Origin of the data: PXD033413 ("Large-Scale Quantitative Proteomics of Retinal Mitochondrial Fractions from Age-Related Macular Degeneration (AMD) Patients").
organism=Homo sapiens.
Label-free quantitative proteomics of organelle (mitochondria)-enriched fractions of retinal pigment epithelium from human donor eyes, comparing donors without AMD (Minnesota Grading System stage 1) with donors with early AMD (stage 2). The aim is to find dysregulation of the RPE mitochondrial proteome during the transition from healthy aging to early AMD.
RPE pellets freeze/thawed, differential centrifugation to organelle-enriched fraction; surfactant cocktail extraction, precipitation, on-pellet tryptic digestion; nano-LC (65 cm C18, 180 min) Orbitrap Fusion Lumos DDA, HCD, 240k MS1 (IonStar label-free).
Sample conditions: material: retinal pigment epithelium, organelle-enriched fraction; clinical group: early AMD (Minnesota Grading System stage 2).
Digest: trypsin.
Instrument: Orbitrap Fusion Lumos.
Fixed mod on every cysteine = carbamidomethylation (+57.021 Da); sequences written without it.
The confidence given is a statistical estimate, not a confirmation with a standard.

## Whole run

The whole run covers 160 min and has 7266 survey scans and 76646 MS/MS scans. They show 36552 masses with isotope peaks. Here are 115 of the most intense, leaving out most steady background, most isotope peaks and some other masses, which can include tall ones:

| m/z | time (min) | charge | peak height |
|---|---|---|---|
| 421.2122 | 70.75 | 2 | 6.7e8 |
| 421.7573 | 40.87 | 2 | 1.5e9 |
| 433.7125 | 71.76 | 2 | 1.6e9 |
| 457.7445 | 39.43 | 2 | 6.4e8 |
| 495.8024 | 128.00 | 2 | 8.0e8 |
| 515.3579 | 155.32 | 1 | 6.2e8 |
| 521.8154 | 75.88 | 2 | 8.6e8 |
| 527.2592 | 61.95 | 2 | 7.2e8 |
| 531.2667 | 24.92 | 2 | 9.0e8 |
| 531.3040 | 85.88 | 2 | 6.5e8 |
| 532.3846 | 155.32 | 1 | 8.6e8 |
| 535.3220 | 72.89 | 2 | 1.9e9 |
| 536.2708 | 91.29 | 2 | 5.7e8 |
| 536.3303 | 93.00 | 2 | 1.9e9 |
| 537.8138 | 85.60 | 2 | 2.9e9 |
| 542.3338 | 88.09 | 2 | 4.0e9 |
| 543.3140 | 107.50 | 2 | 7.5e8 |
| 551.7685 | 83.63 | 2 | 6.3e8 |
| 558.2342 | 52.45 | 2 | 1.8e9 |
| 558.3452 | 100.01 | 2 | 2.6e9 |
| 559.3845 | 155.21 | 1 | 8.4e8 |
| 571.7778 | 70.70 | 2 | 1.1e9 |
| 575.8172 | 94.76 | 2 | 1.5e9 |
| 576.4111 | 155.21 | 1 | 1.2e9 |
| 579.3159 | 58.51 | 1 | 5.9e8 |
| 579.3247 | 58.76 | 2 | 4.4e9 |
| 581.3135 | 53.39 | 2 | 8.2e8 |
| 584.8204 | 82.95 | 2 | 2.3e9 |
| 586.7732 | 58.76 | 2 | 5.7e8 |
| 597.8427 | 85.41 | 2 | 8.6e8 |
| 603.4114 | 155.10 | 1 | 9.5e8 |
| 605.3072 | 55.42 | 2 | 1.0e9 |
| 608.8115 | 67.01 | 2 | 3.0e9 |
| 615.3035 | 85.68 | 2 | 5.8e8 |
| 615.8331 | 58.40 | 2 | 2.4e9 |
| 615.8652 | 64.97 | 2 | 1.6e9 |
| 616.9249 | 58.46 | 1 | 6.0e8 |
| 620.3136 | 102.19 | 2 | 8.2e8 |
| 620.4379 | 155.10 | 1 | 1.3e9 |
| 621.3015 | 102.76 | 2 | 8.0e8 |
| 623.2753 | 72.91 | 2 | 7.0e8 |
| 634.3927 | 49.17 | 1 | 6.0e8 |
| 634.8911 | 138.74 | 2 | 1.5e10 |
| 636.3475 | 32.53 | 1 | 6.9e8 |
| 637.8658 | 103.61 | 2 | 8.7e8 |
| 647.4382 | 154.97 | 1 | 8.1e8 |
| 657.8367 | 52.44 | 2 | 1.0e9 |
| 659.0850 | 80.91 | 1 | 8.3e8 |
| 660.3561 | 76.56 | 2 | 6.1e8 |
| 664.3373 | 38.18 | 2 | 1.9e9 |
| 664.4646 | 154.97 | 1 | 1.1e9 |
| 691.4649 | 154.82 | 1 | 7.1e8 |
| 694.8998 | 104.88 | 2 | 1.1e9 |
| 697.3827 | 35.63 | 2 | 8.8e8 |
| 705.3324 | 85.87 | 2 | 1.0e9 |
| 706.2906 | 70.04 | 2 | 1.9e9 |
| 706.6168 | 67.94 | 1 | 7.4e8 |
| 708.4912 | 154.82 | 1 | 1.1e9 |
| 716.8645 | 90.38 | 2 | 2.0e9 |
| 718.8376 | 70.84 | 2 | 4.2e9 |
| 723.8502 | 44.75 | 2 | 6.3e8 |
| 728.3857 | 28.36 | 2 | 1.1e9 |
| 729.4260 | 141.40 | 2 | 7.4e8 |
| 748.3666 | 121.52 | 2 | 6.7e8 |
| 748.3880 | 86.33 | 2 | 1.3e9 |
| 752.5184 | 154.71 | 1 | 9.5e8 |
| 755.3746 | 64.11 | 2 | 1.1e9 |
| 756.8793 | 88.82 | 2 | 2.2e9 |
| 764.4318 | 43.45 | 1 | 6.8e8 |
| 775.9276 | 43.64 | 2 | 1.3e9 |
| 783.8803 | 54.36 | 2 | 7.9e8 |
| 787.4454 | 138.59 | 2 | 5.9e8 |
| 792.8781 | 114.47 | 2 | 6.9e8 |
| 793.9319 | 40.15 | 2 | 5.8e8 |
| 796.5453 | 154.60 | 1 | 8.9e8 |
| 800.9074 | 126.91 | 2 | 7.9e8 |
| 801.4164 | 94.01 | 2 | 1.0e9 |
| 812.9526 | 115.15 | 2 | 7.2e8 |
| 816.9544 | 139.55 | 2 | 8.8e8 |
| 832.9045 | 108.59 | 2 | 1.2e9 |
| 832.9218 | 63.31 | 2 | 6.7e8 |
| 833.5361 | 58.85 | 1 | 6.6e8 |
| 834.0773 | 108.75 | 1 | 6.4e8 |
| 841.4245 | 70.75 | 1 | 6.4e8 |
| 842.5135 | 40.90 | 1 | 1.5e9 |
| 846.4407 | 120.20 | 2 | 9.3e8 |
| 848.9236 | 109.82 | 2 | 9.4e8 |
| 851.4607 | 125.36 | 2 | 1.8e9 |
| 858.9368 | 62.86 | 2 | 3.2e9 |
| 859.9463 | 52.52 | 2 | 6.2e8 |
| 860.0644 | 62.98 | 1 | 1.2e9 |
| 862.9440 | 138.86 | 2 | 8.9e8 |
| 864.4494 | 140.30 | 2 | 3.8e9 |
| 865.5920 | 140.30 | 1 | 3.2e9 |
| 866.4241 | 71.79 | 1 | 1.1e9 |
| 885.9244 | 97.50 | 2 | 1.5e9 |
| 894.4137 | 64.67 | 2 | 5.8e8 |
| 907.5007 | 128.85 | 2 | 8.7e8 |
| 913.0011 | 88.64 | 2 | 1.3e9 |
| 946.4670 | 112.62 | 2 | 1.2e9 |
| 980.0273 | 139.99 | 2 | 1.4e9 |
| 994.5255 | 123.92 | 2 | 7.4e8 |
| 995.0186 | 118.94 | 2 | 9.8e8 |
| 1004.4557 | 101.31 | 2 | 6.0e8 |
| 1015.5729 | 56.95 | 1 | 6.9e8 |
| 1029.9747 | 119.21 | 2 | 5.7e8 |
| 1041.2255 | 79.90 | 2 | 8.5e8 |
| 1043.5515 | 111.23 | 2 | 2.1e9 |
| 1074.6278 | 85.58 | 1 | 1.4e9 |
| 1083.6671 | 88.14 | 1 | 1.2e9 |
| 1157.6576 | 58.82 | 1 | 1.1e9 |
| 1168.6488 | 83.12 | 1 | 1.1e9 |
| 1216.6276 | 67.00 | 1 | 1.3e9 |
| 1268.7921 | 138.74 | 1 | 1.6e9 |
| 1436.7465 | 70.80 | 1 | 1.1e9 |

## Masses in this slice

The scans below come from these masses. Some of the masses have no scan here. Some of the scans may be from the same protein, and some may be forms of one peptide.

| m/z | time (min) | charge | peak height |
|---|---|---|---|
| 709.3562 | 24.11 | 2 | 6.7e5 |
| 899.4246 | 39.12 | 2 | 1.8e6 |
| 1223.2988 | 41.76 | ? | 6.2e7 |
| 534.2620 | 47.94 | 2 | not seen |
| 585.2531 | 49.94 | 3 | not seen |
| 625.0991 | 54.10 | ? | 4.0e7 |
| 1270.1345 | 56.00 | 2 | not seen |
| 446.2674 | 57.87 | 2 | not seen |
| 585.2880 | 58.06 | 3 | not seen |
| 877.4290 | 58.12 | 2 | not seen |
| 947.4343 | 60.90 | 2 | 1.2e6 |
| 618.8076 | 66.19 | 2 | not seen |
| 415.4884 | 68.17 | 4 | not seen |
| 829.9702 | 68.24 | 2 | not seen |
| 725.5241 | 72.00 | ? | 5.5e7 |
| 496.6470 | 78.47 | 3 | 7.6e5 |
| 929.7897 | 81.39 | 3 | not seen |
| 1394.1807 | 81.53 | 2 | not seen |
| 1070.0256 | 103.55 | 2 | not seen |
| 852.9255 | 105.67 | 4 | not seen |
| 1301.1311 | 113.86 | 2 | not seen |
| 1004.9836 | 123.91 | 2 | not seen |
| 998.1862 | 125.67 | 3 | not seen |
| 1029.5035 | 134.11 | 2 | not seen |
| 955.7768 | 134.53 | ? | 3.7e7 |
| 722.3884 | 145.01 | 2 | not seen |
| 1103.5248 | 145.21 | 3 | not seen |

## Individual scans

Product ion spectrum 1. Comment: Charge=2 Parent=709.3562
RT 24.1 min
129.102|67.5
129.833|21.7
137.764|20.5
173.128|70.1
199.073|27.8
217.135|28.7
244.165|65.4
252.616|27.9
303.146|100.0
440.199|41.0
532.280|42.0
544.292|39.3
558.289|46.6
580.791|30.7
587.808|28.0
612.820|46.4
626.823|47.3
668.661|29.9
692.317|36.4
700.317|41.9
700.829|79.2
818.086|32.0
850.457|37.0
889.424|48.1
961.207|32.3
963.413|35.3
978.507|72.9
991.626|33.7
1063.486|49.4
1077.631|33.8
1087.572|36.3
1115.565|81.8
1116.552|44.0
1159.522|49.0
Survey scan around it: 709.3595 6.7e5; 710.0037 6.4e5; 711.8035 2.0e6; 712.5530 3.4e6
Leading candidate: RPSSTALHQHHF
Certainty: probable
Source protein: LIM domain-containing protein 1 (LIMD1, Q9UGP4)
Peak annotations: 303.146 -> y2, 440.199 -> y3, 558.289 -> b10 2+, 626.823 -> b11 2+, 850.457 -> b8, 978.507 -> b9, 1087.572 -> a10, 1115.565 -> b10

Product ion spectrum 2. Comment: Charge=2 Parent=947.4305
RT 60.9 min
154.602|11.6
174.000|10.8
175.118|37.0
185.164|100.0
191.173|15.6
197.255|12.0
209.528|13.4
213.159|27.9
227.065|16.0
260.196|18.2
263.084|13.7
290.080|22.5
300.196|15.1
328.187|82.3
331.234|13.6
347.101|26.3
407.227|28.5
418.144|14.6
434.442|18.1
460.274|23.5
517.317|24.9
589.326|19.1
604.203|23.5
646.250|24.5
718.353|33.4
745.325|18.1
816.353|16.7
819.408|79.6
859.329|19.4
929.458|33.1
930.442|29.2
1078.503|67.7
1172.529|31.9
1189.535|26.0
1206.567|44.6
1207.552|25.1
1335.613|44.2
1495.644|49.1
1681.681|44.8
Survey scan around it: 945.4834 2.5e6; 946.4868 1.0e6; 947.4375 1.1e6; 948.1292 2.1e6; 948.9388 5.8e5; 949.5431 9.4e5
Leading candidate: IVDACEQMQTEEEAIK
Certainty: secure
Source protein: Cone cGMP-specific 3',5'-cyclic phosphodiesterase subunit alpha' (PDE6C, P51160)
Peak annotations: 185.164 -> a2, 213.159 -> b2, 260.196 -> y2, 290.080 -> int(CE), 300.196 -> a3, 328.187 -> b3, 331.234 -> y3, 347.101 -> int(DAC), 460.274 -> y4, 589.326 -> y5, 718.353 -> y6, 816.353 -> b7, 819.408 -> y7, 929.458 -> y8-H2O, 930.442 -> y8-NH3, 1078.503 -> y9, 1189.535 -> y10-NH3, 1206.567 -> y10, 1335.613 -> y11, 1495.644 -> y12, 1681.681 -> y14

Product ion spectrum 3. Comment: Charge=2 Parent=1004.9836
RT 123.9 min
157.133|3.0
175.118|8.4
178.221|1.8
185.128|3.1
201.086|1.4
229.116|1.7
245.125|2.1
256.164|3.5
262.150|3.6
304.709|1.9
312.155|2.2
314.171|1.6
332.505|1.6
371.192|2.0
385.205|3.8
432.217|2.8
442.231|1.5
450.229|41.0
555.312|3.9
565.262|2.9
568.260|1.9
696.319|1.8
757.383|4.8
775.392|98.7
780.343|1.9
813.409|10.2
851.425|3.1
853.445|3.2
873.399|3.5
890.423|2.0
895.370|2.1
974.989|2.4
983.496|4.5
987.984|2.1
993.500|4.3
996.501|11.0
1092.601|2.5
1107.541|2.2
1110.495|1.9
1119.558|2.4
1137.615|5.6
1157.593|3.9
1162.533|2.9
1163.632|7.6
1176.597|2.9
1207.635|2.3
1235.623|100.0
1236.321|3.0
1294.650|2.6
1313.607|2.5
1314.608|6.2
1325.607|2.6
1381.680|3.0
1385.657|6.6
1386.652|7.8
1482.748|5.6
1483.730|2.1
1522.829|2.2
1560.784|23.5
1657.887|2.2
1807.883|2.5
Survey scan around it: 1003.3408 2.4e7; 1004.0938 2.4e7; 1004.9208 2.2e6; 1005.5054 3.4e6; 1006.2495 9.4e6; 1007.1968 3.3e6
Leading candidate: NSADVENVRAKNSSSTSSR
Certainty: uncertain
Source protein: Transmembrane protein 131 (TMEM131, Q92545), if the peptide is right
Peak annotations: 175.118 -> y1, 245.125 -> a3, 262.150 -> y2, 432.217 -> y4-H2O, 450.229 -> y4, 1385.657 -> b13, 1386.652 -> b13 isotope, 1807.883 -> y17

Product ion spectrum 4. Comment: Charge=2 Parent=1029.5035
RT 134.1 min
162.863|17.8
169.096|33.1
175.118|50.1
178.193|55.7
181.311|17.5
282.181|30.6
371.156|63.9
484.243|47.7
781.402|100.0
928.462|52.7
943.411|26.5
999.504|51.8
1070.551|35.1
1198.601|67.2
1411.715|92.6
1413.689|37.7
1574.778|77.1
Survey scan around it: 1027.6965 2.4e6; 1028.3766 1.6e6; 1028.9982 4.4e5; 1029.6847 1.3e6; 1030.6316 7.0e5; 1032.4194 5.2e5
Leading candidate: SDPALYGGVQAAFPGAFSFR
Certainty: probable
Source protein: Protein crumbs homolog 2 (CRB2, Q5IJ48)
Peak annotations: 169.096 -> int(PA), 175.118 -> y1, 282.181 -> int(PAL), 371.156 -> b4, 484.243 -> b5, 781.402 -> y7, 928.462 -> y8, 999.504 -> y9, 1070.551 -> y10, 1198.601 -> y11, 1411.715 -> y14, 1413.689 -> b15-H2O, 1574.778 -> y15

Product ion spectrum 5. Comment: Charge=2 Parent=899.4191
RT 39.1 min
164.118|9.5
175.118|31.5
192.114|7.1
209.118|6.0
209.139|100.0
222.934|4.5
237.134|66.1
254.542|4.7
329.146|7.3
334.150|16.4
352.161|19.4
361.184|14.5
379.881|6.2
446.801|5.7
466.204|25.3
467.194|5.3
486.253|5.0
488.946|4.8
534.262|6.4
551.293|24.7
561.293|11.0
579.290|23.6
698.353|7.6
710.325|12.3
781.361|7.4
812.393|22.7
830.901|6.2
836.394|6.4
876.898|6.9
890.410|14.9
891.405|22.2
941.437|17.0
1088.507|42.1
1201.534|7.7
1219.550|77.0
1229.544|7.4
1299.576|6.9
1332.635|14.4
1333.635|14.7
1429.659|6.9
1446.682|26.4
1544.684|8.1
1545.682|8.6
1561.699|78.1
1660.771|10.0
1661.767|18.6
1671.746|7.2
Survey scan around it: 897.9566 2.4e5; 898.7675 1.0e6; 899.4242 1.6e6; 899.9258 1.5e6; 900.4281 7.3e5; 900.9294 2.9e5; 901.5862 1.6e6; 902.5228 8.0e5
Leading candidate: HVDNIMFENHTVADR
Certainty: secure
Source protein: Nuclear protein localization protein 4 homolog (NPLOC4, Q8TAT6)
Peak annotations: 175.118 -> y1, 209.139 -> a2, 237.134 -> b2, 329.146 -> int(VDN), 334.150 -> b3-H2O, 352.161 -> b3, 361.184 -> y3, 466.204 -> b4, 551.293 -> a5, 561.293 -> y5, 579.290 -> b5, 698.353 -> y6, 710.325 -> b6, 781.361 -> y13 2+, 812.393 -> y7, 830.901 -> y14 2+, 890.410 -> parent-H2O 2+, 941.437 -> y8, 1088.507 -> y9, 1201.534 -> y10-H2O, 1219.550 -> y10, 1332.635 -> y11, 1333.635 -> y11 isotope, 1429.659 -> y12-NH3, 1446.682 -> y12, 1544.684 -> y13-NH3, 1545.682 -> y13-NH3 isotope, 1561.699 -> y13, 1660.771 -> y14, 1661.767 -> y14 isotope

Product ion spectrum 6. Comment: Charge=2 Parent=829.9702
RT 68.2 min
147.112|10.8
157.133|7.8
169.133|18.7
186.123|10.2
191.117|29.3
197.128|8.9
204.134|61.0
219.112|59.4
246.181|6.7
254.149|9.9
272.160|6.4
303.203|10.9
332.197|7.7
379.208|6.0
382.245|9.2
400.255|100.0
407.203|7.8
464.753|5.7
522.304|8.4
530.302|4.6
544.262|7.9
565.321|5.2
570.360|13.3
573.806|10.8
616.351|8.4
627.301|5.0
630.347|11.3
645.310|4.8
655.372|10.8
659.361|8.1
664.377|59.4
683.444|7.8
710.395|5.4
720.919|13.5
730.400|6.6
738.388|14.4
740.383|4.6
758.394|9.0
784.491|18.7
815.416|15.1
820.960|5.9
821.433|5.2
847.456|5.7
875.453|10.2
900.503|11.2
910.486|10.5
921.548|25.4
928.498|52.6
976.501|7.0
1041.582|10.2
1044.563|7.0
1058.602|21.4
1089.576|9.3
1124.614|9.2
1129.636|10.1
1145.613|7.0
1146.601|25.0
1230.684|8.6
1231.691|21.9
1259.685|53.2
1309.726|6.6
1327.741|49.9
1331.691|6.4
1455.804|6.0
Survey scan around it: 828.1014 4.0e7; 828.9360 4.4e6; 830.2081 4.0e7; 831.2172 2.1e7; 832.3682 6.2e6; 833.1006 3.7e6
Leading candidate: FALPTAHHTLGLPVGK
Certainty: secure
Source protein: NADH-cytochrome b5 reductase 1 (CYB5R1, Q9UHQ9)
Peak annotations: 147.112 -> y1, 169.133 -> int(PV-CO), 186.123 -> y2-H2O, 191.117 -> a2, 197.128 -> int(PV), 204.134 -> y2, 219.112 -> b2, 254.149 -> int(PVG), 272.160 -> int(TLG), 303.203 -> y3, 332.197 -> b3, 382.245 -> y4-H2O, 400.255 -> y4, 407.203 -> int(PTAH), 530.302 -> b5, 544.262 -> int(PTAHH), 565.321 -> y11 2+, 570.360 -> y6, 573.806 -> b11 2+, 630.347 -> b12 2+, 645.310 -> int(PTAHHT), 655.372 -> y13-H2O 2+, 664.377 -> y13 2+, 683.444 -> y7, 710.395 -> a7, 720.919 -> y14 2+, 738.388 -> b7, 784.491 -> y8, 820.960 -> parent-H2O 2+, 847.456 -> a8, 875.453 -> b8, 921.548 -> y9, 976.501 -> b9, 1041.582 -> y10-NH3, 1058.602 -> y10, 1089.576 -> b10, 1129.636 -> y11, 1146.601 -> b11, 1230.684 -> y12, 1231.691 -> a12, 1259.685 -> b12, 1309.726 -> y13-H2O, 1327.741 -> y13, 1455.804 -> b14

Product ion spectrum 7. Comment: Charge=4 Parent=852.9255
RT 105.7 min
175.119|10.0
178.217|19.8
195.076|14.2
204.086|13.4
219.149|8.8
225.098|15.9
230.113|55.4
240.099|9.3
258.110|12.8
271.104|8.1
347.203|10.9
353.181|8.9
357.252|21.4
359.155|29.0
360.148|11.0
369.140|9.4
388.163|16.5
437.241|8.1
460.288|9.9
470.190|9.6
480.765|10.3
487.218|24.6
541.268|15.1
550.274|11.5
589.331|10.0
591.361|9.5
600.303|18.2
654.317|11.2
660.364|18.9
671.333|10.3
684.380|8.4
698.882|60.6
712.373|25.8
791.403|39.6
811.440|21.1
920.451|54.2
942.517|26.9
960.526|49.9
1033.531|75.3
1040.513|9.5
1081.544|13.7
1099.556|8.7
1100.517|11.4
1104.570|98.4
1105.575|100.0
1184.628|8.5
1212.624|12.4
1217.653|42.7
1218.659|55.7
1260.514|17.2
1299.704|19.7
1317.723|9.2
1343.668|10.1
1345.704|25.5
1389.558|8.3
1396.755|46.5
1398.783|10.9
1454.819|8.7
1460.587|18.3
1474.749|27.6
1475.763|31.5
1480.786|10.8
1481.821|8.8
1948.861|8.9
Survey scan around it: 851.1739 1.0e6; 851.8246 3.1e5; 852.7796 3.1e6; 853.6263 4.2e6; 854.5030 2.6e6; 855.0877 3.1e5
Leading candidate: QRQEGIVSNSIMYFTEEPPELPANSPHPLK
Certainty: probable
Source protein: H(+)/Cl(-) exchange transporter 4 (CLCN4, P51793)
Peak annotations: 357.252 -> y3, 437.241 -> int(PPEL), 480.765 -> y9 2+, 541.268 -> b10-H2O 2+, 550.274 -> b10 2+, 591.361 -> y5, 684.380 -> a6, 698.882 -> y13 2+, 712.373 -> b6, 811.440 -> b7, 942.517 -> y9-H2O, 960.526 -> y9, 1081.544 -> b10-H2O, 1099.556 -> b10, 1184.628 -> y11-H2O, 1212.624 -> b11, 1299.704 -> y12, 1343.668 -> b12, 1396.755 -> y13
Looks chimeric with: TQEQLALEMAELTAR (2+), giving 175.119 -> y1, 230.113 -> b2, 347.203 -> y3, 359.155 -> b3, 460.288 -> y4, 589.331 -> y5, 660.364 -> y6, 671.333 -> b6, 791.403 -> y7, 920.451 -> y8, 1033.531 -> y9, 1104.570 -> y10, 1217.653 -> y11, 1345.704 -> y12, 1474.749 -> y13

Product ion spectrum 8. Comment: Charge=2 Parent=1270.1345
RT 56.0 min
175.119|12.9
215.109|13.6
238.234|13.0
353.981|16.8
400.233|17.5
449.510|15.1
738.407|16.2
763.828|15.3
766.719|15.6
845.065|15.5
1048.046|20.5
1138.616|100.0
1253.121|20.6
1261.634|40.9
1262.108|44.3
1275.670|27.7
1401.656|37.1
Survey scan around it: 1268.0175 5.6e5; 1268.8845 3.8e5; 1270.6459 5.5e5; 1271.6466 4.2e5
Leading candidate: AMNQPLNHMNLHPAVSSTPVPQR
Certainty: uncertain
Source protein: WW domain-containing transcription regulator protein 1 (WWTR1, Q9GZV5), if the peptide is right
Peak annotations: 175.119 -> y1, 400.233 -> y3, 1048.046 -> y19 2+, 1138.616 -> y11, 1261.634 -> parent-NH3 2+, 1275.670 -> y12, 1401.656 -> b12

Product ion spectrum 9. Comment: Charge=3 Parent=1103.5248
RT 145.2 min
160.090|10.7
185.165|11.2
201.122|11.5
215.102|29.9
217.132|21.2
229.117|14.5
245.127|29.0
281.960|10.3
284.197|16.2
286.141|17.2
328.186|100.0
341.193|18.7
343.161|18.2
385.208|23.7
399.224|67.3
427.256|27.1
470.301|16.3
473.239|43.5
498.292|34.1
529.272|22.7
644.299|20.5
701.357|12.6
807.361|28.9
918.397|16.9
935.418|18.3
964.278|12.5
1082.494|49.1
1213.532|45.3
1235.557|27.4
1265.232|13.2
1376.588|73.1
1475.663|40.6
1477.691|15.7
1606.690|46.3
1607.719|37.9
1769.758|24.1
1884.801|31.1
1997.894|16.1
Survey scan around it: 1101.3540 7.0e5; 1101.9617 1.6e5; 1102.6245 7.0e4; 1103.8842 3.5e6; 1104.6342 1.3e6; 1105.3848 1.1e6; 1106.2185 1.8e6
Leading candidate: VDIVAINDPFIDLNYMVYMFQYDSTHGK
Certainty: secure
Source protein: Glyceraldehyde-3-phosphate dehydrogenase (GAPDH, P04406)
Peak annotations: 201.122 -> int(DI-CO), 215.102 -> b2, 217.132 -> int(PF-CO), 229.117 -> int(DI), 245.127 -> int(PF), 284.197 -> int(IVA), 328.186 -> b3, 341.193 -> y3, 343.161 -> int(IND), 399.224 -> int(DIVA), 427.256 -> b4, 473.239 -> int(DPFI), 498.292 -> b5, 529.272 -> y5, 644.299 -> y6, 807.361 -> y7, 918.397 -> y8-NH3, 935.418 -> y8, 1082.494 -> y9, 1213.532 -> y10, 1376.588 -> y11, 1475.663 -> y12, 1606.690 -> y13, 1769.758 -> y14

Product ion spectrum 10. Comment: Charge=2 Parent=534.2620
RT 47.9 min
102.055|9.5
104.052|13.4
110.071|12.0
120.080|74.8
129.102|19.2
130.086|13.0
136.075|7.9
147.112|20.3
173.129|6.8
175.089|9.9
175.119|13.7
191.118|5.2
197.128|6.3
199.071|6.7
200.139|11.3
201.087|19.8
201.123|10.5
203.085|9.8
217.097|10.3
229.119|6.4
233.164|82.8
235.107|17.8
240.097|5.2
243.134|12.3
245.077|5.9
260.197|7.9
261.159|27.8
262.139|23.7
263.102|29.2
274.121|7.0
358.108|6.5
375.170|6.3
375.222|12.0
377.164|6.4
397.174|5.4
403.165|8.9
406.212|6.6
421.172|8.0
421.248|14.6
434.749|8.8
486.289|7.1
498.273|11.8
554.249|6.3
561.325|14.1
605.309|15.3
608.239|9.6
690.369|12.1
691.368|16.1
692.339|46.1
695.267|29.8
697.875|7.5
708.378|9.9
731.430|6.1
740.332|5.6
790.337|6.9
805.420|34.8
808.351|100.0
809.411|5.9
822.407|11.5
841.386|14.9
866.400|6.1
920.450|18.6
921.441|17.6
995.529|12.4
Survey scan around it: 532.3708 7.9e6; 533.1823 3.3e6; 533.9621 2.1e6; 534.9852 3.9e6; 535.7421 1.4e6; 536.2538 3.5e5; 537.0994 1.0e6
Leading candidate: FDLSAQQMK
Certainty: secure
Source protein: BBSome complex member BBS5 (BBS5, Q8N3I7)
Peak annotations: 104.052 -> imm M, 120.080 -> imm F, 129.102 -> y1-H2O, 130.086 -> y1-NH3, 147.112 -> y1, 235.107 -> a2, 263.102 -> b2, 406.212 -> y3, 605.309 -> y5, 692.339 -> y6, 805.420 -> y7, 920.450 -> y8

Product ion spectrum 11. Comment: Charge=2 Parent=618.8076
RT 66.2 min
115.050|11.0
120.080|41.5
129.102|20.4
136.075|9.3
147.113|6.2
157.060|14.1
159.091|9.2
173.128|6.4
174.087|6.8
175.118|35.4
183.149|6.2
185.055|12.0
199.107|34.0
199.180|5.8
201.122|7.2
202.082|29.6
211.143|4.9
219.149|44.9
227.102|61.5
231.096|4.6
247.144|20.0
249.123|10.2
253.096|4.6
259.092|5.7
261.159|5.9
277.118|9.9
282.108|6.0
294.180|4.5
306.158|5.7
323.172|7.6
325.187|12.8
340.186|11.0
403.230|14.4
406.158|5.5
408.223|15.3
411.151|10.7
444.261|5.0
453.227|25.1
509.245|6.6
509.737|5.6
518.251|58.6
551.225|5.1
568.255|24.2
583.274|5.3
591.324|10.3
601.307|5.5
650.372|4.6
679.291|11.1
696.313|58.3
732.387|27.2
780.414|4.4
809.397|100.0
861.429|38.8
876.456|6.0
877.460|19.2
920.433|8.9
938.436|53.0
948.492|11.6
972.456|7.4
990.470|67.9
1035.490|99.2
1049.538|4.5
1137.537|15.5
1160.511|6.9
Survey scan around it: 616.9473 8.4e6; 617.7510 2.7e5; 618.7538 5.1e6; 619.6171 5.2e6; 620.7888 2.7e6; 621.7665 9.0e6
Leading candidate: VFEELTDVER
Certainty: secure
Source protein: Cone cGMP-specific 3',5'-cyclic phosphodiesterase subunit alpha' (PDE6C, P51160)
Peak annotations: 120.080 -> imm F, 175.118 -> y1, 219.149 -> a2, 247.144 -> b2, 403.230 -> y3, 406.158 -> int(FEE), 518.251 -> y4, 732.387 -> y6, 861.429 -> y7, 972.456 -> y8-H2O, 990.470 -> y8, 1137.537 -> y9
Looks chimeric with: SNPEIQDFMR (2+), giving 202.082 -> b2, 306.158 -> y2, 453.227 -> y3, 568.255 -> y4, 696.313 -> y5, 809.397 -> y6, 938.436 -> y7, 1035.490 -> y8

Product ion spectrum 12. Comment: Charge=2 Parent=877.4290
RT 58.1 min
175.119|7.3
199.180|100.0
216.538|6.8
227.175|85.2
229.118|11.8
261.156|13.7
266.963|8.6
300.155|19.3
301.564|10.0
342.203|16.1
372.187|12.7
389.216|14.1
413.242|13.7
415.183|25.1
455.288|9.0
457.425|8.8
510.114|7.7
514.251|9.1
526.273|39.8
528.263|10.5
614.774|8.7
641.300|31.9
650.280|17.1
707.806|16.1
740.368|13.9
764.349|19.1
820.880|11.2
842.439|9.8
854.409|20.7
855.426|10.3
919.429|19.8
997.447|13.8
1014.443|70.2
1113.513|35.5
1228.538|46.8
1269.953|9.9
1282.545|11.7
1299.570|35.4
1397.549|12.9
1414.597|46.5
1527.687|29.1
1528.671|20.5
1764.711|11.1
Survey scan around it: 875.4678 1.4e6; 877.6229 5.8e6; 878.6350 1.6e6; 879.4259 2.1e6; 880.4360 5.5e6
Leading candidate: LLLDADVCNVDHQNK
Certainty: secure
Source protein: KN motif and ankyrin repeat domain-containing protein 1 (KANK1, Q14678)
Peak annotations: 199.180 -> a2, 227.175 -> b2, 229.118 -> int(LD), 261.156 -> y2, 300.155 -> int(LDA), 342.203 -> int(LLD), 372.187 -> y3-NH3, 389.216 -> y3, 413.242 -> int(LLDA), 415.183 -> int(LDAD), 455.288 -> b4, 526.273 -> y4, 614.774 -> y10 2+, 641.300 -> y5, 650.280 -> y11 2+, 707.806 -> y12 2+, 740.368 -> y6, 764.349 -> y13 2+, 820.880 -> y14 2+, 854.409 -> y7, 1014.443 -> y8, 1113.513 -> y9, 1228.538 -> y10, 1282.545 -> y11-NH3, 1299.570 -> y11, 1414.597 -> y12, 1527.687 -> y13

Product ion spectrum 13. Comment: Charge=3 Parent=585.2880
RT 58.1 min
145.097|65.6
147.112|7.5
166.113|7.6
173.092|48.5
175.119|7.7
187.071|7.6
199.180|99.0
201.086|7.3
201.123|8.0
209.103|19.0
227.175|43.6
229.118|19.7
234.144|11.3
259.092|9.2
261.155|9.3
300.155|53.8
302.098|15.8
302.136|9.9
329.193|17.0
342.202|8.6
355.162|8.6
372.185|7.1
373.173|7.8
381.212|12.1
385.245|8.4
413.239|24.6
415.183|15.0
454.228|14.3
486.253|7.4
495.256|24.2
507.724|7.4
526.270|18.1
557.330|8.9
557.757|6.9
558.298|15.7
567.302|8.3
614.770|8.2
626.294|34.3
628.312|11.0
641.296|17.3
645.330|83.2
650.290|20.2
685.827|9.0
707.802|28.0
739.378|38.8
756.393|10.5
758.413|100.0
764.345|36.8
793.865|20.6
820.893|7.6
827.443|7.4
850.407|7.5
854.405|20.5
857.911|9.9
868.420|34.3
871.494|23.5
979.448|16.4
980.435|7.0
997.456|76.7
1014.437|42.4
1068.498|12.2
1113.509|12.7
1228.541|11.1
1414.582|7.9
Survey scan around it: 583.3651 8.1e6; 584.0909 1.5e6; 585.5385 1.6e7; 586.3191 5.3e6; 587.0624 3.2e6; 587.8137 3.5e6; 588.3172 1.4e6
Same neutral mass as scan 12, at another charge and at about the same time. The peaks in common include that scan's y9, y10, y10 2+, y11 2+, y12, y12 2+, y13 2+ and y14 2+.
Leading candidate: LLLDADVCNVDHQNK
Certainty: secure
Source protein: KN motif and ankyrin repeat domain-containing protein 1 (KANK1, Q14678)
Peak annotations: 147.112 -> y1, 199.180 -> a2, 227.175 -> b2, 261.155 -> y2, 302.098 -> int(DAD), 342.202 -> int(LLD), 372.185 -> y3-NH3, 415.183 -> int(LDAD), 507.724 -> y8 2+, 526.270 -> y4, 614.770 -> y10 2+, 641.296 -> y5, 650.290 -> y11 2+, 707.802 -> y12 2+, 764.345 -> y13 2+, 820.893 -> y14 2+, 854.405 -> y7, 997.456 -> b9-NH3, 1014.437 -> y8, 1113.509 -> y9, 1228.541 -> y10, 1414.582 -> y12
Looks chimeric with: ADLLLSTQPGR (2+), giving 175.119 -> y1, 187.071 -> b2, 300.155 -> b3, 329.193 -> y3, 413.239 -> b4, 558.298 -> y5, 645.330 -> y6, 758.413 -> y7, 871.494 -> y8

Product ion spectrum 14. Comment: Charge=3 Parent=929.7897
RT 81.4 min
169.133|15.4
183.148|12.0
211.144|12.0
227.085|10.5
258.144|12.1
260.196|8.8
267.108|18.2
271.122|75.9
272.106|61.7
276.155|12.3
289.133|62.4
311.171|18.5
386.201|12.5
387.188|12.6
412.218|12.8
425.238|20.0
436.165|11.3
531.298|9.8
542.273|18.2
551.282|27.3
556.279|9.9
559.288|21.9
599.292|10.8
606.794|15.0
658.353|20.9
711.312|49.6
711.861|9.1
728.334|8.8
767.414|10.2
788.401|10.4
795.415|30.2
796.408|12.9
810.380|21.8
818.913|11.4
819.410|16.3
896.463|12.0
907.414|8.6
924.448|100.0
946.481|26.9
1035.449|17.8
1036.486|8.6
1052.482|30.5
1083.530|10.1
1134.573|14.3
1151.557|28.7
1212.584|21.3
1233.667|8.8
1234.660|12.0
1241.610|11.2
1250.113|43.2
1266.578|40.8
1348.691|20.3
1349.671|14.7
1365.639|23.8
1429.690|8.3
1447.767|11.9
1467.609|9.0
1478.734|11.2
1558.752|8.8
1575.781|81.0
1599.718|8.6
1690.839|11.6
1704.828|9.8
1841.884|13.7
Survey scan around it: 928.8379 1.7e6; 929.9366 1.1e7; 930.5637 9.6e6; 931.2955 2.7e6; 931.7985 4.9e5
Leading candidate: CKPVNTFVHEPLVDVQNVCFQEK
Certainty: secure
Source protein: Ribonuclease pancreatic (RNASE1, P07998)
Peak annotations: 183.148 -> int(PL-CO), 211.144 -> int(PL), 258.144 -> y2-H2O, 267.108 -> int(HE), 271.122 -> b2-H2O, 272.106 -> b2-NH3, 276.155 -> y2, 289.133 -> b2, 311.171 -> int(PVN), 386.201 -> y3-H2O, 387.188 -> y3-NH3, 412.218 -> int(PVNT), 425.238 -> int(PLVD), 436.165 -> int(CFQ), 542.273 -> b9 2+, 551.282 -> y4, 559.288 -> int(PVNTF), 599.292 -> b5, 606.794 -> b10 2+, 658.353 -> int(PVNTFV), 711.312 -> y5, 711.861 -> b12 2+, 788.401 -> y13 2+, 810.380 -> y6, 818.913 -> b14 2+, 819.410 -> b14 2+ isotope, 946.481 -> b8, 1035.449 -> y8-NH3, 1052.482 -> y8, 1083.530 -> b9, 1151.557 -> y9, 1212.584 -> b10, 1241.610 -> y21-NH3 2+, 1250.113 -> y21 2+, 1266.578 -> y10, 1365.639 -> y11, 1478.734 -> y12, 1558.752 -> y13-NH3, 1575.781 -> y13, 1704.828 -> y14, 1841.884 -> y15

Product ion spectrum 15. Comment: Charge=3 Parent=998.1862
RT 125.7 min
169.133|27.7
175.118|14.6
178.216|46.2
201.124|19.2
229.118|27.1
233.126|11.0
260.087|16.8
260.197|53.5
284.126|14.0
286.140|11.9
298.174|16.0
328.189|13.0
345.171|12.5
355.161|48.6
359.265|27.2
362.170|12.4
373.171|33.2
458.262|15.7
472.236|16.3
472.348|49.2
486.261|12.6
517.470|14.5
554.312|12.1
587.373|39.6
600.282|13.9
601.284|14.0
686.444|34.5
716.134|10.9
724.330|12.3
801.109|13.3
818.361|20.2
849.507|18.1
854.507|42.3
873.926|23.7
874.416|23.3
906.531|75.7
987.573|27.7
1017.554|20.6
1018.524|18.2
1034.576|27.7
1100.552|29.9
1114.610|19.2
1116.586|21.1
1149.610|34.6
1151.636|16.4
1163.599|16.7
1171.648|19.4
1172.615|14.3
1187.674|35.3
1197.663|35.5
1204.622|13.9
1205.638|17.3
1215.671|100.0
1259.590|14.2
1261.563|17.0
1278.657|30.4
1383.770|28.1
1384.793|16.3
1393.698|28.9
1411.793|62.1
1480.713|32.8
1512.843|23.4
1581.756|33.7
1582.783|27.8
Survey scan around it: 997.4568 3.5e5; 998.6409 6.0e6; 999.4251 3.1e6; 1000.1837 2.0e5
Leading candidate: IDGSLVIRPYTPVTSDEDQGYVDLVIK
Certainty: secure
Source protein: NADH-cytochrome b5 reductase 1 (CYB5R1, Q9UHQ9)
Peak annotations: 201.124 -> a2, 229.118 -> b2, 260.087 -> int(DGS), 260.197 -> y2, 286.140 -> b3, 298.174 -> int(TPV), 328.189 -> int(VDL), 355.161 -> b4-H2O, 359.265 -> y3, 362.170 -> int(PYT), 373.171 -> b4, 472.348 -> y4, 587.373 -> y5, 686.444 -> y6, 849.507 -> y7, 854.507 -> b8, 906.531 -> y8, 1017.554 -> y9-NH3, 1034.576 -> y9, 1149.610 -> y10, 1187.674 -> a11, 1197.663 -> b11-H2O, 1204.622 -> y21 2+, 1215.671 -> b11, 1278.657 -> y11, 1411.793 -> b13, 1480.713 -> y13, 1512.843 -> b14, 1581.756 -> y14

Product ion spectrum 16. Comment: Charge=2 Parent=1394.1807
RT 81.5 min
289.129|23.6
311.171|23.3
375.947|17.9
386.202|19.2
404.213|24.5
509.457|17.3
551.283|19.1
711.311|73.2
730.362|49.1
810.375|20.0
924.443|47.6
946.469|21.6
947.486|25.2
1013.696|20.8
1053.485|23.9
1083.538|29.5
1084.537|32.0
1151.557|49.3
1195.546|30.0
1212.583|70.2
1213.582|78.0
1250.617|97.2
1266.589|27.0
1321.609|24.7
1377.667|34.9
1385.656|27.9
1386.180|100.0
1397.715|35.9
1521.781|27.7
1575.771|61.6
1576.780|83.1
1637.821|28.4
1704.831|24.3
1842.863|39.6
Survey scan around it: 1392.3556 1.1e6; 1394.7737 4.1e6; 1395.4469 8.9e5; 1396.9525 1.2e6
The same neutral mass as scan 14, in a different charge state and at about the same time. Recurring here: that scan's b10, y4, y5, y6, y9, y10, y13 and y14.
Leading candidate: CKPVNTFVHEPLVDVQNVCFQEK
Certainty: probable
Source protein: Ribonuclease pancreatic (RNASE1, P07998)
Peak annotations: 289.129 -> b2, 311.171 -> int(PVN), 386.202 -> y3-H2O, 404.213 -> y3, 551.283 -> y4, 711.311 -> y5, 810.375 -> y6, 946.469 -> b8, 1083.538 -> b9, 1084.537 -> b9 isotope, 1151.557 -> y9, 1195.546 -> b10-NH3, 1212.583 -> b10, 1213.582 -> b10 isotope, 1266.589 -> y10, 1385.656 -> parent-NH3 2+, 1521.781 -> b13, 1575.771 -> y13, 1576.780 -> y13 isotope, 1704.831 -> y14

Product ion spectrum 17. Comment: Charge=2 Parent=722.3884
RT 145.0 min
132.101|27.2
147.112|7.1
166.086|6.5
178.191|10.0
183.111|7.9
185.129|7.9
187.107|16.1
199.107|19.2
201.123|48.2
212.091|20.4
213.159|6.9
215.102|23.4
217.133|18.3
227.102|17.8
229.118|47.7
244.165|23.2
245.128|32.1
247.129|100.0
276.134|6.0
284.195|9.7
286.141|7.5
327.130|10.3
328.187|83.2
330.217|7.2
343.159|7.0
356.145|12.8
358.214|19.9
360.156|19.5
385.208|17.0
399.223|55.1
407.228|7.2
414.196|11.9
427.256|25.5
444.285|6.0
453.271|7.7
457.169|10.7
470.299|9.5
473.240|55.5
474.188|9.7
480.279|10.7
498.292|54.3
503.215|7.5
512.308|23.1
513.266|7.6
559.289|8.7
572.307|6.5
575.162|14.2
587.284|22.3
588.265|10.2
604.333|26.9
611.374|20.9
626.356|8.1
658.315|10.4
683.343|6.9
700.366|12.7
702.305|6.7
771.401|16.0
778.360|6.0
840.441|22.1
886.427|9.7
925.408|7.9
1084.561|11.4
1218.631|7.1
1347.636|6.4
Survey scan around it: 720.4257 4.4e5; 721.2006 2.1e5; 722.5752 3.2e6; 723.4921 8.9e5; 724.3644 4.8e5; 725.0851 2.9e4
Relative to scan 9, the neutral mass is about 1864.79 Da lighter. Shared peaks include that scan's b2, b3, b4 and b5.
Leading candidate: VDIVAINDPFIDL
Certainty: secure
Source protein: Glyceraldehyde-3-phosphate dehydrogenase (GAPDH, P04406)
Peak annotations: 132.101 -> y1, 187.107 -> a2, 215.102 -> b2, 229.118 -> y2-H2O, 247.129 -> y2, 284.195 -> int(IVA), 327.130 -> int(NDP), 328.187 -> b3, 343.159 -> int(IND), 358.214 -> int(PFI), 360.156 -> int(DPF), 399.223 -> int(DIVA), 414.196 -> int(AIND), 427.256 -> b4, 470.299 -> a5, 473.240 -> int(DPFI), 480.279 -> b5-H2O, 498.292 -> b5, 604.333 -> y5, 611.374 -> b6, 840.441 -> b8, 1084.561 -> b10

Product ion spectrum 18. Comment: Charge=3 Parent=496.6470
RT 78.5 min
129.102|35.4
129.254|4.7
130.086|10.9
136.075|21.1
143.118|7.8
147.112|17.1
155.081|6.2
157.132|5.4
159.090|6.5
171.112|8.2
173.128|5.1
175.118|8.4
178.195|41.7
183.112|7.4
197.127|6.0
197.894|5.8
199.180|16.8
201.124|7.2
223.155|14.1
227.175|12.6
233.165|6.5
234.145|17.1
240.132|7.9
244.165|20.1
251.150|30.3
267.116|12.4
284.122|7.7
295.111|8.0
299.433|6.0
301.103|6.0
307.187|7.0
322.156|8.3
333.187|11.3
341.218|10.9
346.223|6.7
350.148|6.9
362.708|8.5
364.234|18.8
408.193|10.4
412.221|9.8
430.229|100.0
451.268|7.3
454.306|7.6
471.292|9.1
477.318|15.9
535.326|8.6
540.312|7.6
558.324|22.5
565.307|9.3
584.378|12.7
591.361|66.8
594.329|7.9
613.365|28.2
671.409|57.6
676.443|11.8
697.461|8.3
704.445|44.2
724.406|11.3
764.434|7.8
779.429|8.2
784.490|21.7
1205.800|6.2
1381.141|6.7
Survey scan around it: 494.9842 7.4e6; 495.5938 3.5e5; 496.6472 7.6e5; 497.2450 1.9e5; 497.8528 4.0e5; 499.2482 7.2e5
Leading candidate: HLILNLILKPGEK
Certainty: secure
Source protein: Transmembrane protein 131 (TMEM131, Q92545)
Peak annotations: 129.102 -> y1-H2O, 130.086 -> y1-NH3, 147.112 -> y1, 155.081 -> int(PG), 199.180 -> int(LI-CO), 223.155 -> a2, 227.175 -> int(LI), 251.150 -> b2, 284.122 -> int(PGE), 341.218 -> int(ILN), 346.223 -> b3-H2O, 364.234 -> b3, 412.221 -> y4-H2O, 430.229 -> y4, 477.318 -> b4, 540.312 -> y5-H2O, 558.324 -> y5, 591.361 -> b5, 671.409 -> y6, 704.445 -> b6, 784.490 -> y7

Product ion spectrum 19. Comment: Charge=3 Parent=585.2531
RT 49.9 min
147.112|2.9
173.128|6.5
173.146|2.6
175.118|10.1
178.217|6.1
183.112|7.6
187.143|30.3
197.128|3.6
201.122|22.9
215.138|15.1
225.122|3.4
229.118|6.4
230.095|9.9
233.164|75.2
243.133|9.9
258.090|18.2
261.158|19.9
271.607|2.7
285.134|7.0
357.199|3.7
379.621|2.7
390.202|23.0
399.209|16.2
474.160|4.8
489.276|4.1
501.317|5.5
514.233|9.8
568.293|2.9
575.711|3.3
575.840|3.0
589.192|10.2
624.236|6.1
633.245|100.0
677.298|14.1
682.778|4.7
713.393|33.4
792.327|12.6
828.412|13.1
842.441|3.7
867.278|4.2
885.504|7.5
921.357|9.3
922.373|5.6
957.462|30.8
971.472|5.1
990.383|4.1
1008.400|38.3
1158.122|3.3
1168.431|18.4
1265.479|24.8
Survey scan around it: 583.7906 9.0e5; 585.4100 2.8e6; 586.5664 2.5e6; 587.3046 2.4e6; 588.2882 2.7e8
Leading candidate: FIEVPCSEDYDSHR
Certainty: secure
Source protein: 2-oxoglutarate and iron-dependent oxygenase domain-containing protein 3 (OGFOD3, Q6PK18)
Peak annotations: 175.118 -> y1, 197.128 -> int(VP), 201.122 -> int(EV-CO), 215.138 -> int(IE-CO), 225.122 -> int(IE-H2O), 229.118 -> int(EV), 230.095 -> int(PC-CO), 233.164 -> a2, 243.133 -> int(IE), 258.090 -> int(PC), 261.158 -> b2, 390.202 -> b3, 399.209 -> y3, 474.160 -> int(PCSE), 514.233 -> y4, 575.711 -> y9-H2O 2+, 589.192 -> int(PCSED), 624.236 -> y10-H2O 2+, 633.245 -> y10 2+, 677.298 -> y5, 682.778 -> y11 2+, 792.327 -> y6, 990.383 -> y8-H2O, 1008.400 -> y8, 1168.431 -> y9, 1265.479 -> y10

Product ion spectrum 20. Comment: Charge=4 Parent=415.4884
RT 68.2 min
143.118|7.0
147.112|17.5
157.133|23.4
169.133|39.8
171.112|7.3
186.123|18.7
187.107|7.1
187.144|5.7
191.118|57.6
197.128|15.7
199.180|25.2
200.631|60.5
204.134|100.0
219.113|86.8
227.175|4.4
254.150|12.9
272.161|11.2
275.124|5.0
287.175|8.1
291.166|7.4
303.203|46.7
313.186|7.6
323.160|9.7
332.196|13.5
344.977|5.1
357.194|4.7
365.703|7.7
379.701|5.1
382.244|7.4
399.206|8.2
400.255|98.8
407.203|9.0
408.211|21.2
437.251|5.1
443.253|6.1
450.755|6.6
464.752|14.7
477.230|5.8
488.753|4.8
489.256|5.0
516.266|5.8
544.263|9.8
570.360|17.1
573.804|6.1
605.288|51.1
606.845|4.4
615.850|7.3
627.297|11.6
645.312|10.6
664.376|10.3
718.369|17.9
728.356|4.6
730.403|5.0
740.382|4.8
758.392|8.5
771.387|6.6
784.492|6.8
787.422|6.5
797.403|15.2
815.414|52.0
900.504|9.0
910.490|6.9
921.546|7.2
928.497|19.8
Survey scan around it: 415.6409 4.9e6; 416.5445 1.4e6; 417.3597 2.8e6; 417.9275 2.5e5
Same neutral mass as scan 6, at another charge and at about the same time. The peaks in common include scan 6's y1, y2, y3, y4, y6, y8, y9 and y13 2+.
Leading candidate: FALPTAHHTLGLPVGK
Certainty: secure
Source protein: NADH-cytochrome b5 reductase 1 (CYB5R1, Q9UHQ9)
Peak annotations: 143.118 -> int(LG-CO), 147.112 -> y1, 169.133 -> int(PV-CO), 171.112 -> int(LG), 186.123 -> y2-H2O, 187.107 -> y2-NH3, 191.118 -> a2, 197.128 -> int(PV), 200.631 -> y4 2+, 204.134 -> y2, 219.113 -> b2, 254.150 -> int(PVG), 272.161 -> int(TLG), 275.124 -> int(HH), 303.203 -> y3, 332.196 -> b3, 382.244 -> y4-H2O, 400.255 -> y4, 407.203 -> int(PTAH), 443.253 -> y13 3+, 488.753 -> b9 2+, 489.256 -> int(HHTL), 544.263 -> int(PTAHH), 570.360 -> y6, 573.804 -> b11 2+, 606.845 -> y12-H2O 2+, 615.850 -> y12 2+, 645.312 -> int(PTAHHT), 664.376 -> y13 2+, 784.492 -> y8, 921.546 -> y9

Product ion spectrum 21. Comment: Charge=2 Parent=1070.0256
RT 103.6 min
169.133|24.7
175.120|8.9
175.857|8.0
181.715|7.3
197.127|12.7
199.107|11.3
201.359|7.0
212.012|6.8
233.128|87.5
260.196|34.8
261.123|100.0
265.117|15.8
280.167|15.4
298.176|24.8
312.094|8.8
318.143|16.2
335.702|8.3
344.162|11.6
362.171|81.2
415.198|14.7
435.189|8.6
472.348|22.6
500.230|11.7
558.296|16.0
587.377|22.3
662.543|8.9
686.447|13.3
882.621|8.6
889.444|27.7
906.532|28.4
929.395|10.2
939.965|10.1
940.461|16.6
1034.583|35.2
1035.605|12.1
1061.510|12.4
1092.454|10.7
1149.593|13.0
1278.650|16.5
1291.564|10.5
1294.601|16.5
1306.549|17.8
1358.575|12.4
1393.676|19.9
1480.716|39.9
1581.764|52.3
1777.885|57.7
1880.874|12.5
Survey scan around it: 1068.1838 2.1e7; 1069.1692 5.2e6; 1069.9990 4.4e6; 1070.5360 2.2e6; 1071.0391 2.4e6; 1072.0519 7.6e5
Compared with scan 15, this peptide measures about 853.50 Da lighter. Shared peaks include that scan's y4, y5, y6, y8, y9, y11, y13 and y14. Shifted by that mass: scan 15's b11 to 362.171 (b3 here), b13 to 558.296 (b5 here).
Leading candidate: PYTPVTSDEDQGYVDLVIK
Certainty: secure
Source protein: NADH-cytochrome b5 reductase 1 (CYB5R1, Q9UHQ9)
Peak annotations: 169.133 -> int(PV-CO), 197.127 -> int(PV), 199.107 -> int(TP), 233.128 -> a2, 260.196 -> y2, 261.123 -> b2, 265.117 -> int(YT), 280.167 -> int(TPV-H2O), 298.176 -> int(TPV), 344.162 -> b3-H2O, 362.171 -> b3, 435.189 -> int(GYVD), 472.348 -> y4, 558.296 -> b5, 587.377 -> y5, 686.447 -> y6, 889.444 -> y16 2+, 906.532 -> y8, 939.965 -> y17 2+, 940.461 -> y17 2+ isotope, 1034.583 -> y9, 1061.510 -> parent-NH3 2+, 1278.650 -> y11, 1393.676 -> y12, 1480.716 -> y13, 1581.764 -> y14, 1777.885 -> y16

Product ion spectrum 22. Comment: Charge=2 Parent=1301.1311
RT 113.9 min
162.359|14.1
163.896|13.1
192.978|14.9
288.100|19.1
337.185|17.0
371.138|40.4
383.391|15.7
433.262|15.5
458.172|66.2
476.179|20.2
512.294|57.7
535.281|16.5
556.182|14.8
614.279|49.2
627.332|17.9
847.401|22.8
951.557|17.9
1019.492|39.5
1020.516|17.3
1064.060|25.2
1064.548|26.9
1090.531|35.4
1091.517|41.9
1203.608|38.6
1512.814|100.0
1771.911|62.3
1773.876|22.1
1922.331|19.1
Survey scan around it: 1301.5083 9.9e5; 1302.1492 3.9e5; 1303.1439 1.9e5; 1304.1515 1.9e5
Leading candidate: (ac)-MNTSPGTVGSDPVILATAGYDHTVR
Certainty: probable
Source protein: Target of rapamycin complex subunit LST8 (MLST8, Q9BVC4)
Peak annotations: 288.100 -> b2, 371.138 -> b3-H2O, 458.172 -> b4-H2O, 476.179 -> b4, 512.294 -> y4, 627.332 -> y5, 847.401 -> y7, 1019.492 -> y9, 1090.531 -> y10, 1203.608 -> y11, 1512.814 -> y14, 1771.911 -> y17

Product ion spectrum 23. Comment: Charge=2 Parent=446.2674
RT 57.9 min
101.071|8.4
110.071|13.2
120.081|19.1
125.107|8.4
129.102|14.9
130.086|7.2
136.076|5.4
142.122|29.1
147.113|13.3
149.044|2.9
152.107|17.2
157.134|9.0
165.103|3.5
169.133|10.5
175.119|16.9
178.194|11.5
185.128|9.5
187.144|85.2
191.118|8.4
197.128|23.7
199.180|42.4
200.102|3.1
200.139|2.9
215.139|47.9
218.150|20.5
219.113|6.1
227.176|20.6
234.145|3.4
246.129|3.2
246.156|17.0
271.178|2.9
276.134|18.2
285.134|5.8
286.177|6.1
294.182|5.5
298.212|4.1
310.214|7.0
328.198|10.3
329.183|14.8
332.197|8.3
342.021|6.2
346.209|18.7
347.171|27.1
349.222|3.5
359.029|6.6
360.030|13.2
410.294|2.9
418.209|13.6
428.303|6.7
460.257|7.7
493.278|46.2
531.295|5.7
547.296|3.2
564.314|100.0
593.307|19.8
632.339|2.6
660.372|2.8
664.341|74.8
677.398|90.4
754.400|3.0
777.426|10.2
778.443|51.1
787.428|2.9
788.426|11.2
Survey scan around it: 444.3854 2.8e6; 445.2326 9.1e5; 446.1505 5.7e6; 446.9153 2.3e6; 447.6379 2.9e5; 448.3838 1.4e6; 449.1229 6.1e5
Leading candidate: LTIAFQAK
Certainty: secure
Source protein: Cold shock domain-containing protein E1 (CSDE1, O75534)
Peak annotations: 101.071 -> imm Q, 120.081 -> imm F, 129.102 -> y1-H2O, 130.086 -> y1-NH3, 147.113 -> y1, 157.134 -> int(IA-CO), 185.128 -> int(IA), 187.144 -> a2, 191.118 -> int(AF-CO), 197.128 -> b2-H2O, 200.102 -> int(QA), 200.139 -> y2-H2O, 215.139 -> b2, 218.150 -> y2, 219.113 -> int(AF), 276.134 -> int(FQ), 286.177 -> int(TIA), 310.214 -> b3-H2O, 328.198 -> y3-H2O, 329.183 -> y3-NH3, 332.197 -> int(IAF), 346.209 -> y3, 347.171 -> int(AFQ), 418.209 -> int(AFQA), 460.257 -> int(IAFQ), 493.278 -> y4, 564.314 -> y5, 660.372 -> y6-NH3, 677.398 -> y6, 778.443 -> y7
Looks chimeric with: LLAFAEAR (2+), giving 175.119 -> y1, 227.176 -> b2, 246.156 -> y2, 298.212 -> b3, 593.307 -> y5, 664.341 -> y6, 777.426 -> y7

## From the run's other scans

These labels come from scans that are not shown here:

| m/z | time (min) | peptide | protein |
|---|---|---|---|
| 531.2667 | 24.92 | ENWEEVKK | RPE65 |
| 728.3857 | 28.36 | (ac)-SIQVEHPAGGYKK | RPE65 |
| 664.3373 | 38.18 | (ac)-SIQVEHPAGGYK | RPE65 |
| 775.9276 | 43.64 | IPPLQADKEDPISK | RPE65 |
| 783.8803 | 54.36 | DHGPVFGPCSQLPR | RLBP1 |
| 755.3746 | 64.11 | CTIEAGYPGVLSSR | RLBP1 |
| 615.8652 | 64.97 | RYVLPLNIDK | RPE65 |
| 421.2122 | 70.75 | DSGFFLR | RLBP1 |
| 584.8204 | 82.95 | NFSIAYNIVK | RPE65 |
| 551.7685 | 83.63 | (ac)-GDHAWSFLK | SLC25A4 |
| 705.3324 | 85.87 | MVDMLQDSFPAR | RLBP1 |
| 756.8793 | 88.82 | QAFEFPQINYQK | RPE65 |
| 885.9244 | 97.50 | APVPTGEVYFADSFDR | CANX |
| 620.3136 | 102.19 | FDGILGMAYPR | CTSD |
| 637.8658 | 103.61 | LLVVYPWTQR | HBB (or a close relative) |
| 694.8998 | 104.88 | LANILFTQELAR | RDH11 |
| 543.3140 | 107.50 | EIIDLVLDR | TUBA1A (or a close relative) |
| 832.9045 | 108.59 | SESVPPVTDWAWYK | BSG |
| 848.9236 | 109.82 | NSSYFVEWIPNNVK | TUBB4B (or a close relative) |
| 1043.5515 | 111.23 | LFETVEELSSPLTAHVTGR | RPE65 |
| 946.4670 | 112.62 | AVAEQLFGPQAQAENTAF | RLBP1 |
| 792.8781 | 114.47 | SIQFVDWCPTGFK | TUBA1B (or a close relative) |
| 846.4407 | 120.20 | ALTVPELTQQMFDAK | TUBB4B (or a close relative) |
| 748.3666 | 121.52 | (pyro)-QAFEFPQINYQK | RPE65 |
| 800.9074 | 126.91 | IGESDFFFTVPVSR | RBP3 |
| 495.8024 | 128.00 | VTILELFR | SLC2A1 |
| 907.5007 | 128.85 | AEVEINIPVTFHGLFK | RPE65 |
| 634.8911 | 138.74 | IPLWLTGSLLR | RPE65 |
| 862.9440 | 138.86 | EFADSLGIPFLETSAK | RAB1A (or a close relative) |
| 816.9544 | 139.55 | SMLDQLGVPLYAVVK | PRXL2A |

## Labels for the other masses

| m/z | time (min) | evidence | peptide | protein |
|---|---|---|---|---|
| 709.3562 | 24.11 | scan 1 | RPSSTALHQHHF | LIMD1 |
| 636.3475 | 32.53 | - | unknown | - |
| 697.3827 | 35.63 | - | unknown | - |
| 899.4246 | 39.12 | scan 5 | HVDNIMFENHTVADR | NPLOC4 |
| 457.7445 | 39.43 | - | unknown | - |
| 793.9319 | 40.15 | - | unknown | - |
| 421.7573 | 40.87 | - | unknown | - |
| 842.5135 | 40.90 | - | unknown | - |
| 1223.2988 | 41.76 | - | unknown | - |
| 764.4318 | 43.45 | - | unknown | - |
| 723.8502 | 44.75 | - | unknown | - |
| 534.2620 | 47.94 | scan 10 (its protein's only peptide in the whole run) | FDLSAQQMK | BBS5 (rests on one peptide) |
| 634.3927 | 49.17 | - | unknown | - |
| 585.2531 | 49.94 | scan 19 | FIEVPCSEDYDSHR | OGFOD3 |
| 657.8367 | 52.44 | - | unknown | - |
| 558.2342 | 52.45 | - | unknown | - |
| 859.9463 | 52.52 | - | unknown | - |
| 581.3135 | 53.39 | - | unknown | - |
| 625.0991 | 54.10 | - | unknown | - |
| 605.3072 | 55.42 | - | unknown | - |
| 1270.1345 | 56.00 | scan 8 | AMNQPLNHMNLHPAVSSTPVPQR (uncertain) | WWTR1, if the peptide is right |
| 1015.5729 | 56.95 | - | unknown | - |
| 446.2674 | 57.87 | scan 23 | LTIAFQAK | CSDE1 |
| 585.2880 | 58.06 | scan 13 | LLLDADVCNVDHQNK | KANK1 |
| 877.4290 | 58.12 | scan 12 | LLLDADVCNVDHQNK | KANK1 |
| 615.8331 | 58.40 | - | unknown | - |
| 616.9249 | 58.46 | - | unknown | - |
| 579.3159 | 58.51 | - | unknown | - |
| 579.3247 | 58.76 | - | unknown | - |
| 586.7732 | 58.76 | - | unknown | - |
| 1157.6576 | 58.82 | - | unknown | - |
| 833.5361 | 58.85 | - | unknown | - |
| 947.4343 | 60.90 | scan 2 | IVDACEQMQTEEEAIK | PDE6C |
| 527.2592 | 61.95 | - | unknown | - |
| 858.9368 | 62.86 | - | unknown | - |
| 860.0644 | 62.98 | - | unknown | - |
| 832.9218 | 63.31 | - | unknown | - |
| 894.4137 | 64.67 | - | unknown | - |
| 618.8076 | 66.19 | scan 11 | VFEELTDVER | PDE6C |
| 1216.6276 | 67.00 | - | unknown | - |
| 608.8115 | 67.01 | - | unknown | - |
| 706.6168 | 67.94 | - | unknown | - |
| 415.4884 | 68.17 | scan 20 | FALPTAHHTLGLPVGK | CYB5R1 |
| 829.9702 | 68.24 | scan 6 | FALPTAHHTLGLPVGK | CYB5R1 |
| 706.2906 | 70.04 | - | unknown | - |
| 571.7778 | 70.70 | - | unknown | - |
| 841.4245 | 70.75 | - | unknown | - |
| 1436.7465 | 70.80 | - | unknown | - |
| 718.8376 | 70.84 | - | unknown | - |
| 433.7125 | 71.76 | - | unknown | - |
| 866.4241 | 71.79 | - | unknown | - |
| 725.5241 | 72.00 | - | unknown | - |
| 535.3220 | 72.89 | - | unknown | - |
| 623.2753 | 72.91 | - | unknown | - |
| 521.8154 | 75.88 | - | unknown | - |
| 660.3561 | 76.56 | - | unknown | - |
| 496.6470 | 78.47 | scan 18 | HLILNLILKPGEK | TMEM131 |
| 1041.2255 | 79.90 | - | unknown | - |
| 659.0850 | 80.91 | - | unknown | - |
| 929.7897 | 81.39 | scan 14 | CKPVNTFVHEPLVDVQNVCFQEK | RNASE1 |
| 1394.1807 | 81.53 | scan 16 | CKPVNTFVHEPLVDVQNVCFQEK | RNASE1 |
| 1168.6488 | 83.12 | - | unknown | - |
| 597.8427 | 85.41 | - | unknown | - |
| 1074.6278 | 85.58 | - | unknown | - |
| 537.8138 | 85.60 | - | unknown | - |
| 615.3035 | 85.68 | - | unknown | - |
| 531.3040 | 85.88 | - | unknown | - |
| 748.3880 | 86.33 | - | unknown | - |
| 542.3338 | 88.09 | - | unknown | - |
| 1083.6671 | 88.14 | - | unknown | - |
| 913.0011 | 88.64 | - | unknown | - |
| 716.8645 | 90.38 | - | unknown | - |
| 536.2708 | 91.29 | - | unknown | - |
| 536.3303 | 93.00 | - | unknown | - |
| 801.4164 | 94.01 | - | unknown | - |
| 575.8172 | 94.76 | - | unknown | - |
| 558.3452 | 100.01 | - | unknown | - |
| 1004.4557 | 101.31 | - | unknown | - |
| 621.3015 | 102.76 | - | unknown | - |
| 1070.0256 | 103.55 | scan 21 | PYTPVTSDEDQGYVDLVIK | CYB5R1 |
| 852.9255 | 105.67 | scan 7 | QRQEGIVSNSIMYFTEEPPELPANSPHPLK | CLCN4 |
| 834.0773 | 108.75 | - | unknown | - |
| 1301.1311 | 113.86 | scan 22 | (ac)-MNTSPGTVGSDPVILATAGYDHTVR | MLST8 |
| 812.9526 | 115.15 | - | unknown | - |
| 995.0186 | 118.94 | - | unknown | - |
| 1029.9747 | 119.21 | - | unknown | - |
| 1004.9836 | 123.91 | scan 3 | NSADVENVRAKNSSSTSSR (uncertain) | TMEM131, if the peptide is right |
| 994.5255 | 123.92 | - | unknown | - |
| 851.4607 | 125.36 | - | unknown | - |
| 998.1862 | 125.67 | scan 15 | IDGSLVIRPYTPVTSDEDQGYVDLVIK | CYB5R1 |
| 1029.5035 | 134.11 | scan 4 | SDPALYGGVQAAFPGAFSFR | CRB2 |
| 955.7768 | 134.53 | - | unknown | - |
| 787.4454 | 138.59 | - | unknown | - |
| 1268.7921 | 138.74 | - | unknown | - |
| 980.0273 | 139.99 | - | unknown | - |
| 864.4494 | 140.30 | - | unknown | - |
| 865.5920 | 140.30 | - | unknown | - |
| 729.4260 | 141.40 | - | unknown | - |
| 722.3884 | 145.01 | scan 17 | VDIVAINDPFIDL | GAPDH |
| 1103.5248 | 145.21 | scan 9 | VDIVAINDPFIDLNYMVYMFQYDSTHGK | GAPDH |
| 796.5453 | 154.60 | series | probably a PEG-type polymer or detergent, in a series 44.026 Da apart in neutral mass | - |
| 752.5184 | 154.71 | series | probably a PEG-type polymer or detergent, in a series 44.026 Da apart in neutral mass | - |
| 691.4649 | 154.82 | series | probably a PEG-type polymer or detergent, in a series 44.026 Da apart in neutral mass | - |
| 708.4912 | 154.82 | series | probably a PEG-type polymer or detergent, in a series 44.026 Da apart in neutral mass | - |
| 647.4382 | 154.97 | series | probably a PEG-type polymer or detergent, in a series 44.026 Da apart in neutral mass | - |
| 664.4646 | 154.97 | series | probably a PEG-type polymer or detergent, in a series 44.026 Da apart in neutral mass | - |
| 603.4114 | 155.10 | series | probably a PEG-type polymer or detergent, in a series 44.026 Da apart in neutral mass | - |
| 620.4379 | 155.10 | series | probably a PEG-type polymer or detergent, in a series 44.026 Da apart in neutral mass | - |
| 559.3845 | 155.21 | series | probably a PEG-type polymer or detergent, in a series 44.026 Da apart in neutral mass | - |
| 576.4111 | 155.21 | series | probably a PEG-type polymer or detergent, in a series 44.026 Da apart in neutral mass | - |
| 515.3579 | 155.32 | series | probably a PEG-type polymer or detergent, in a series 44.026 Da apart in neutral mass | - |
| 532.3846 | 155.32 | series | probably a PEG-type polymer or detergent, in a series 44.026 Da apart in neutral mass | - |

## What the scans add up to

- Scans 2 and 11: 2 peptides of Cone cGMP-specific 3',5'-cyclic phosphodiesterase subunit alpha' (PDE6C, P51160). These scans cover residues 250-259 and 687-702 of its 858 residues.
- Scans 6, 15, 20 and 21: 3 peptides of NADH-cytochrome b5 reductase 1 (CYB5R1, Q9UHQ9). These scans cover residues 66-81 and 89-115 of its 305 residues.
- Scans 9 and 17: 2 peptides of Glyceraldehyde-3-phosphate dehydrogenase (GAPDH, P04406). These scans cover residues 28-55 of its 335 residues.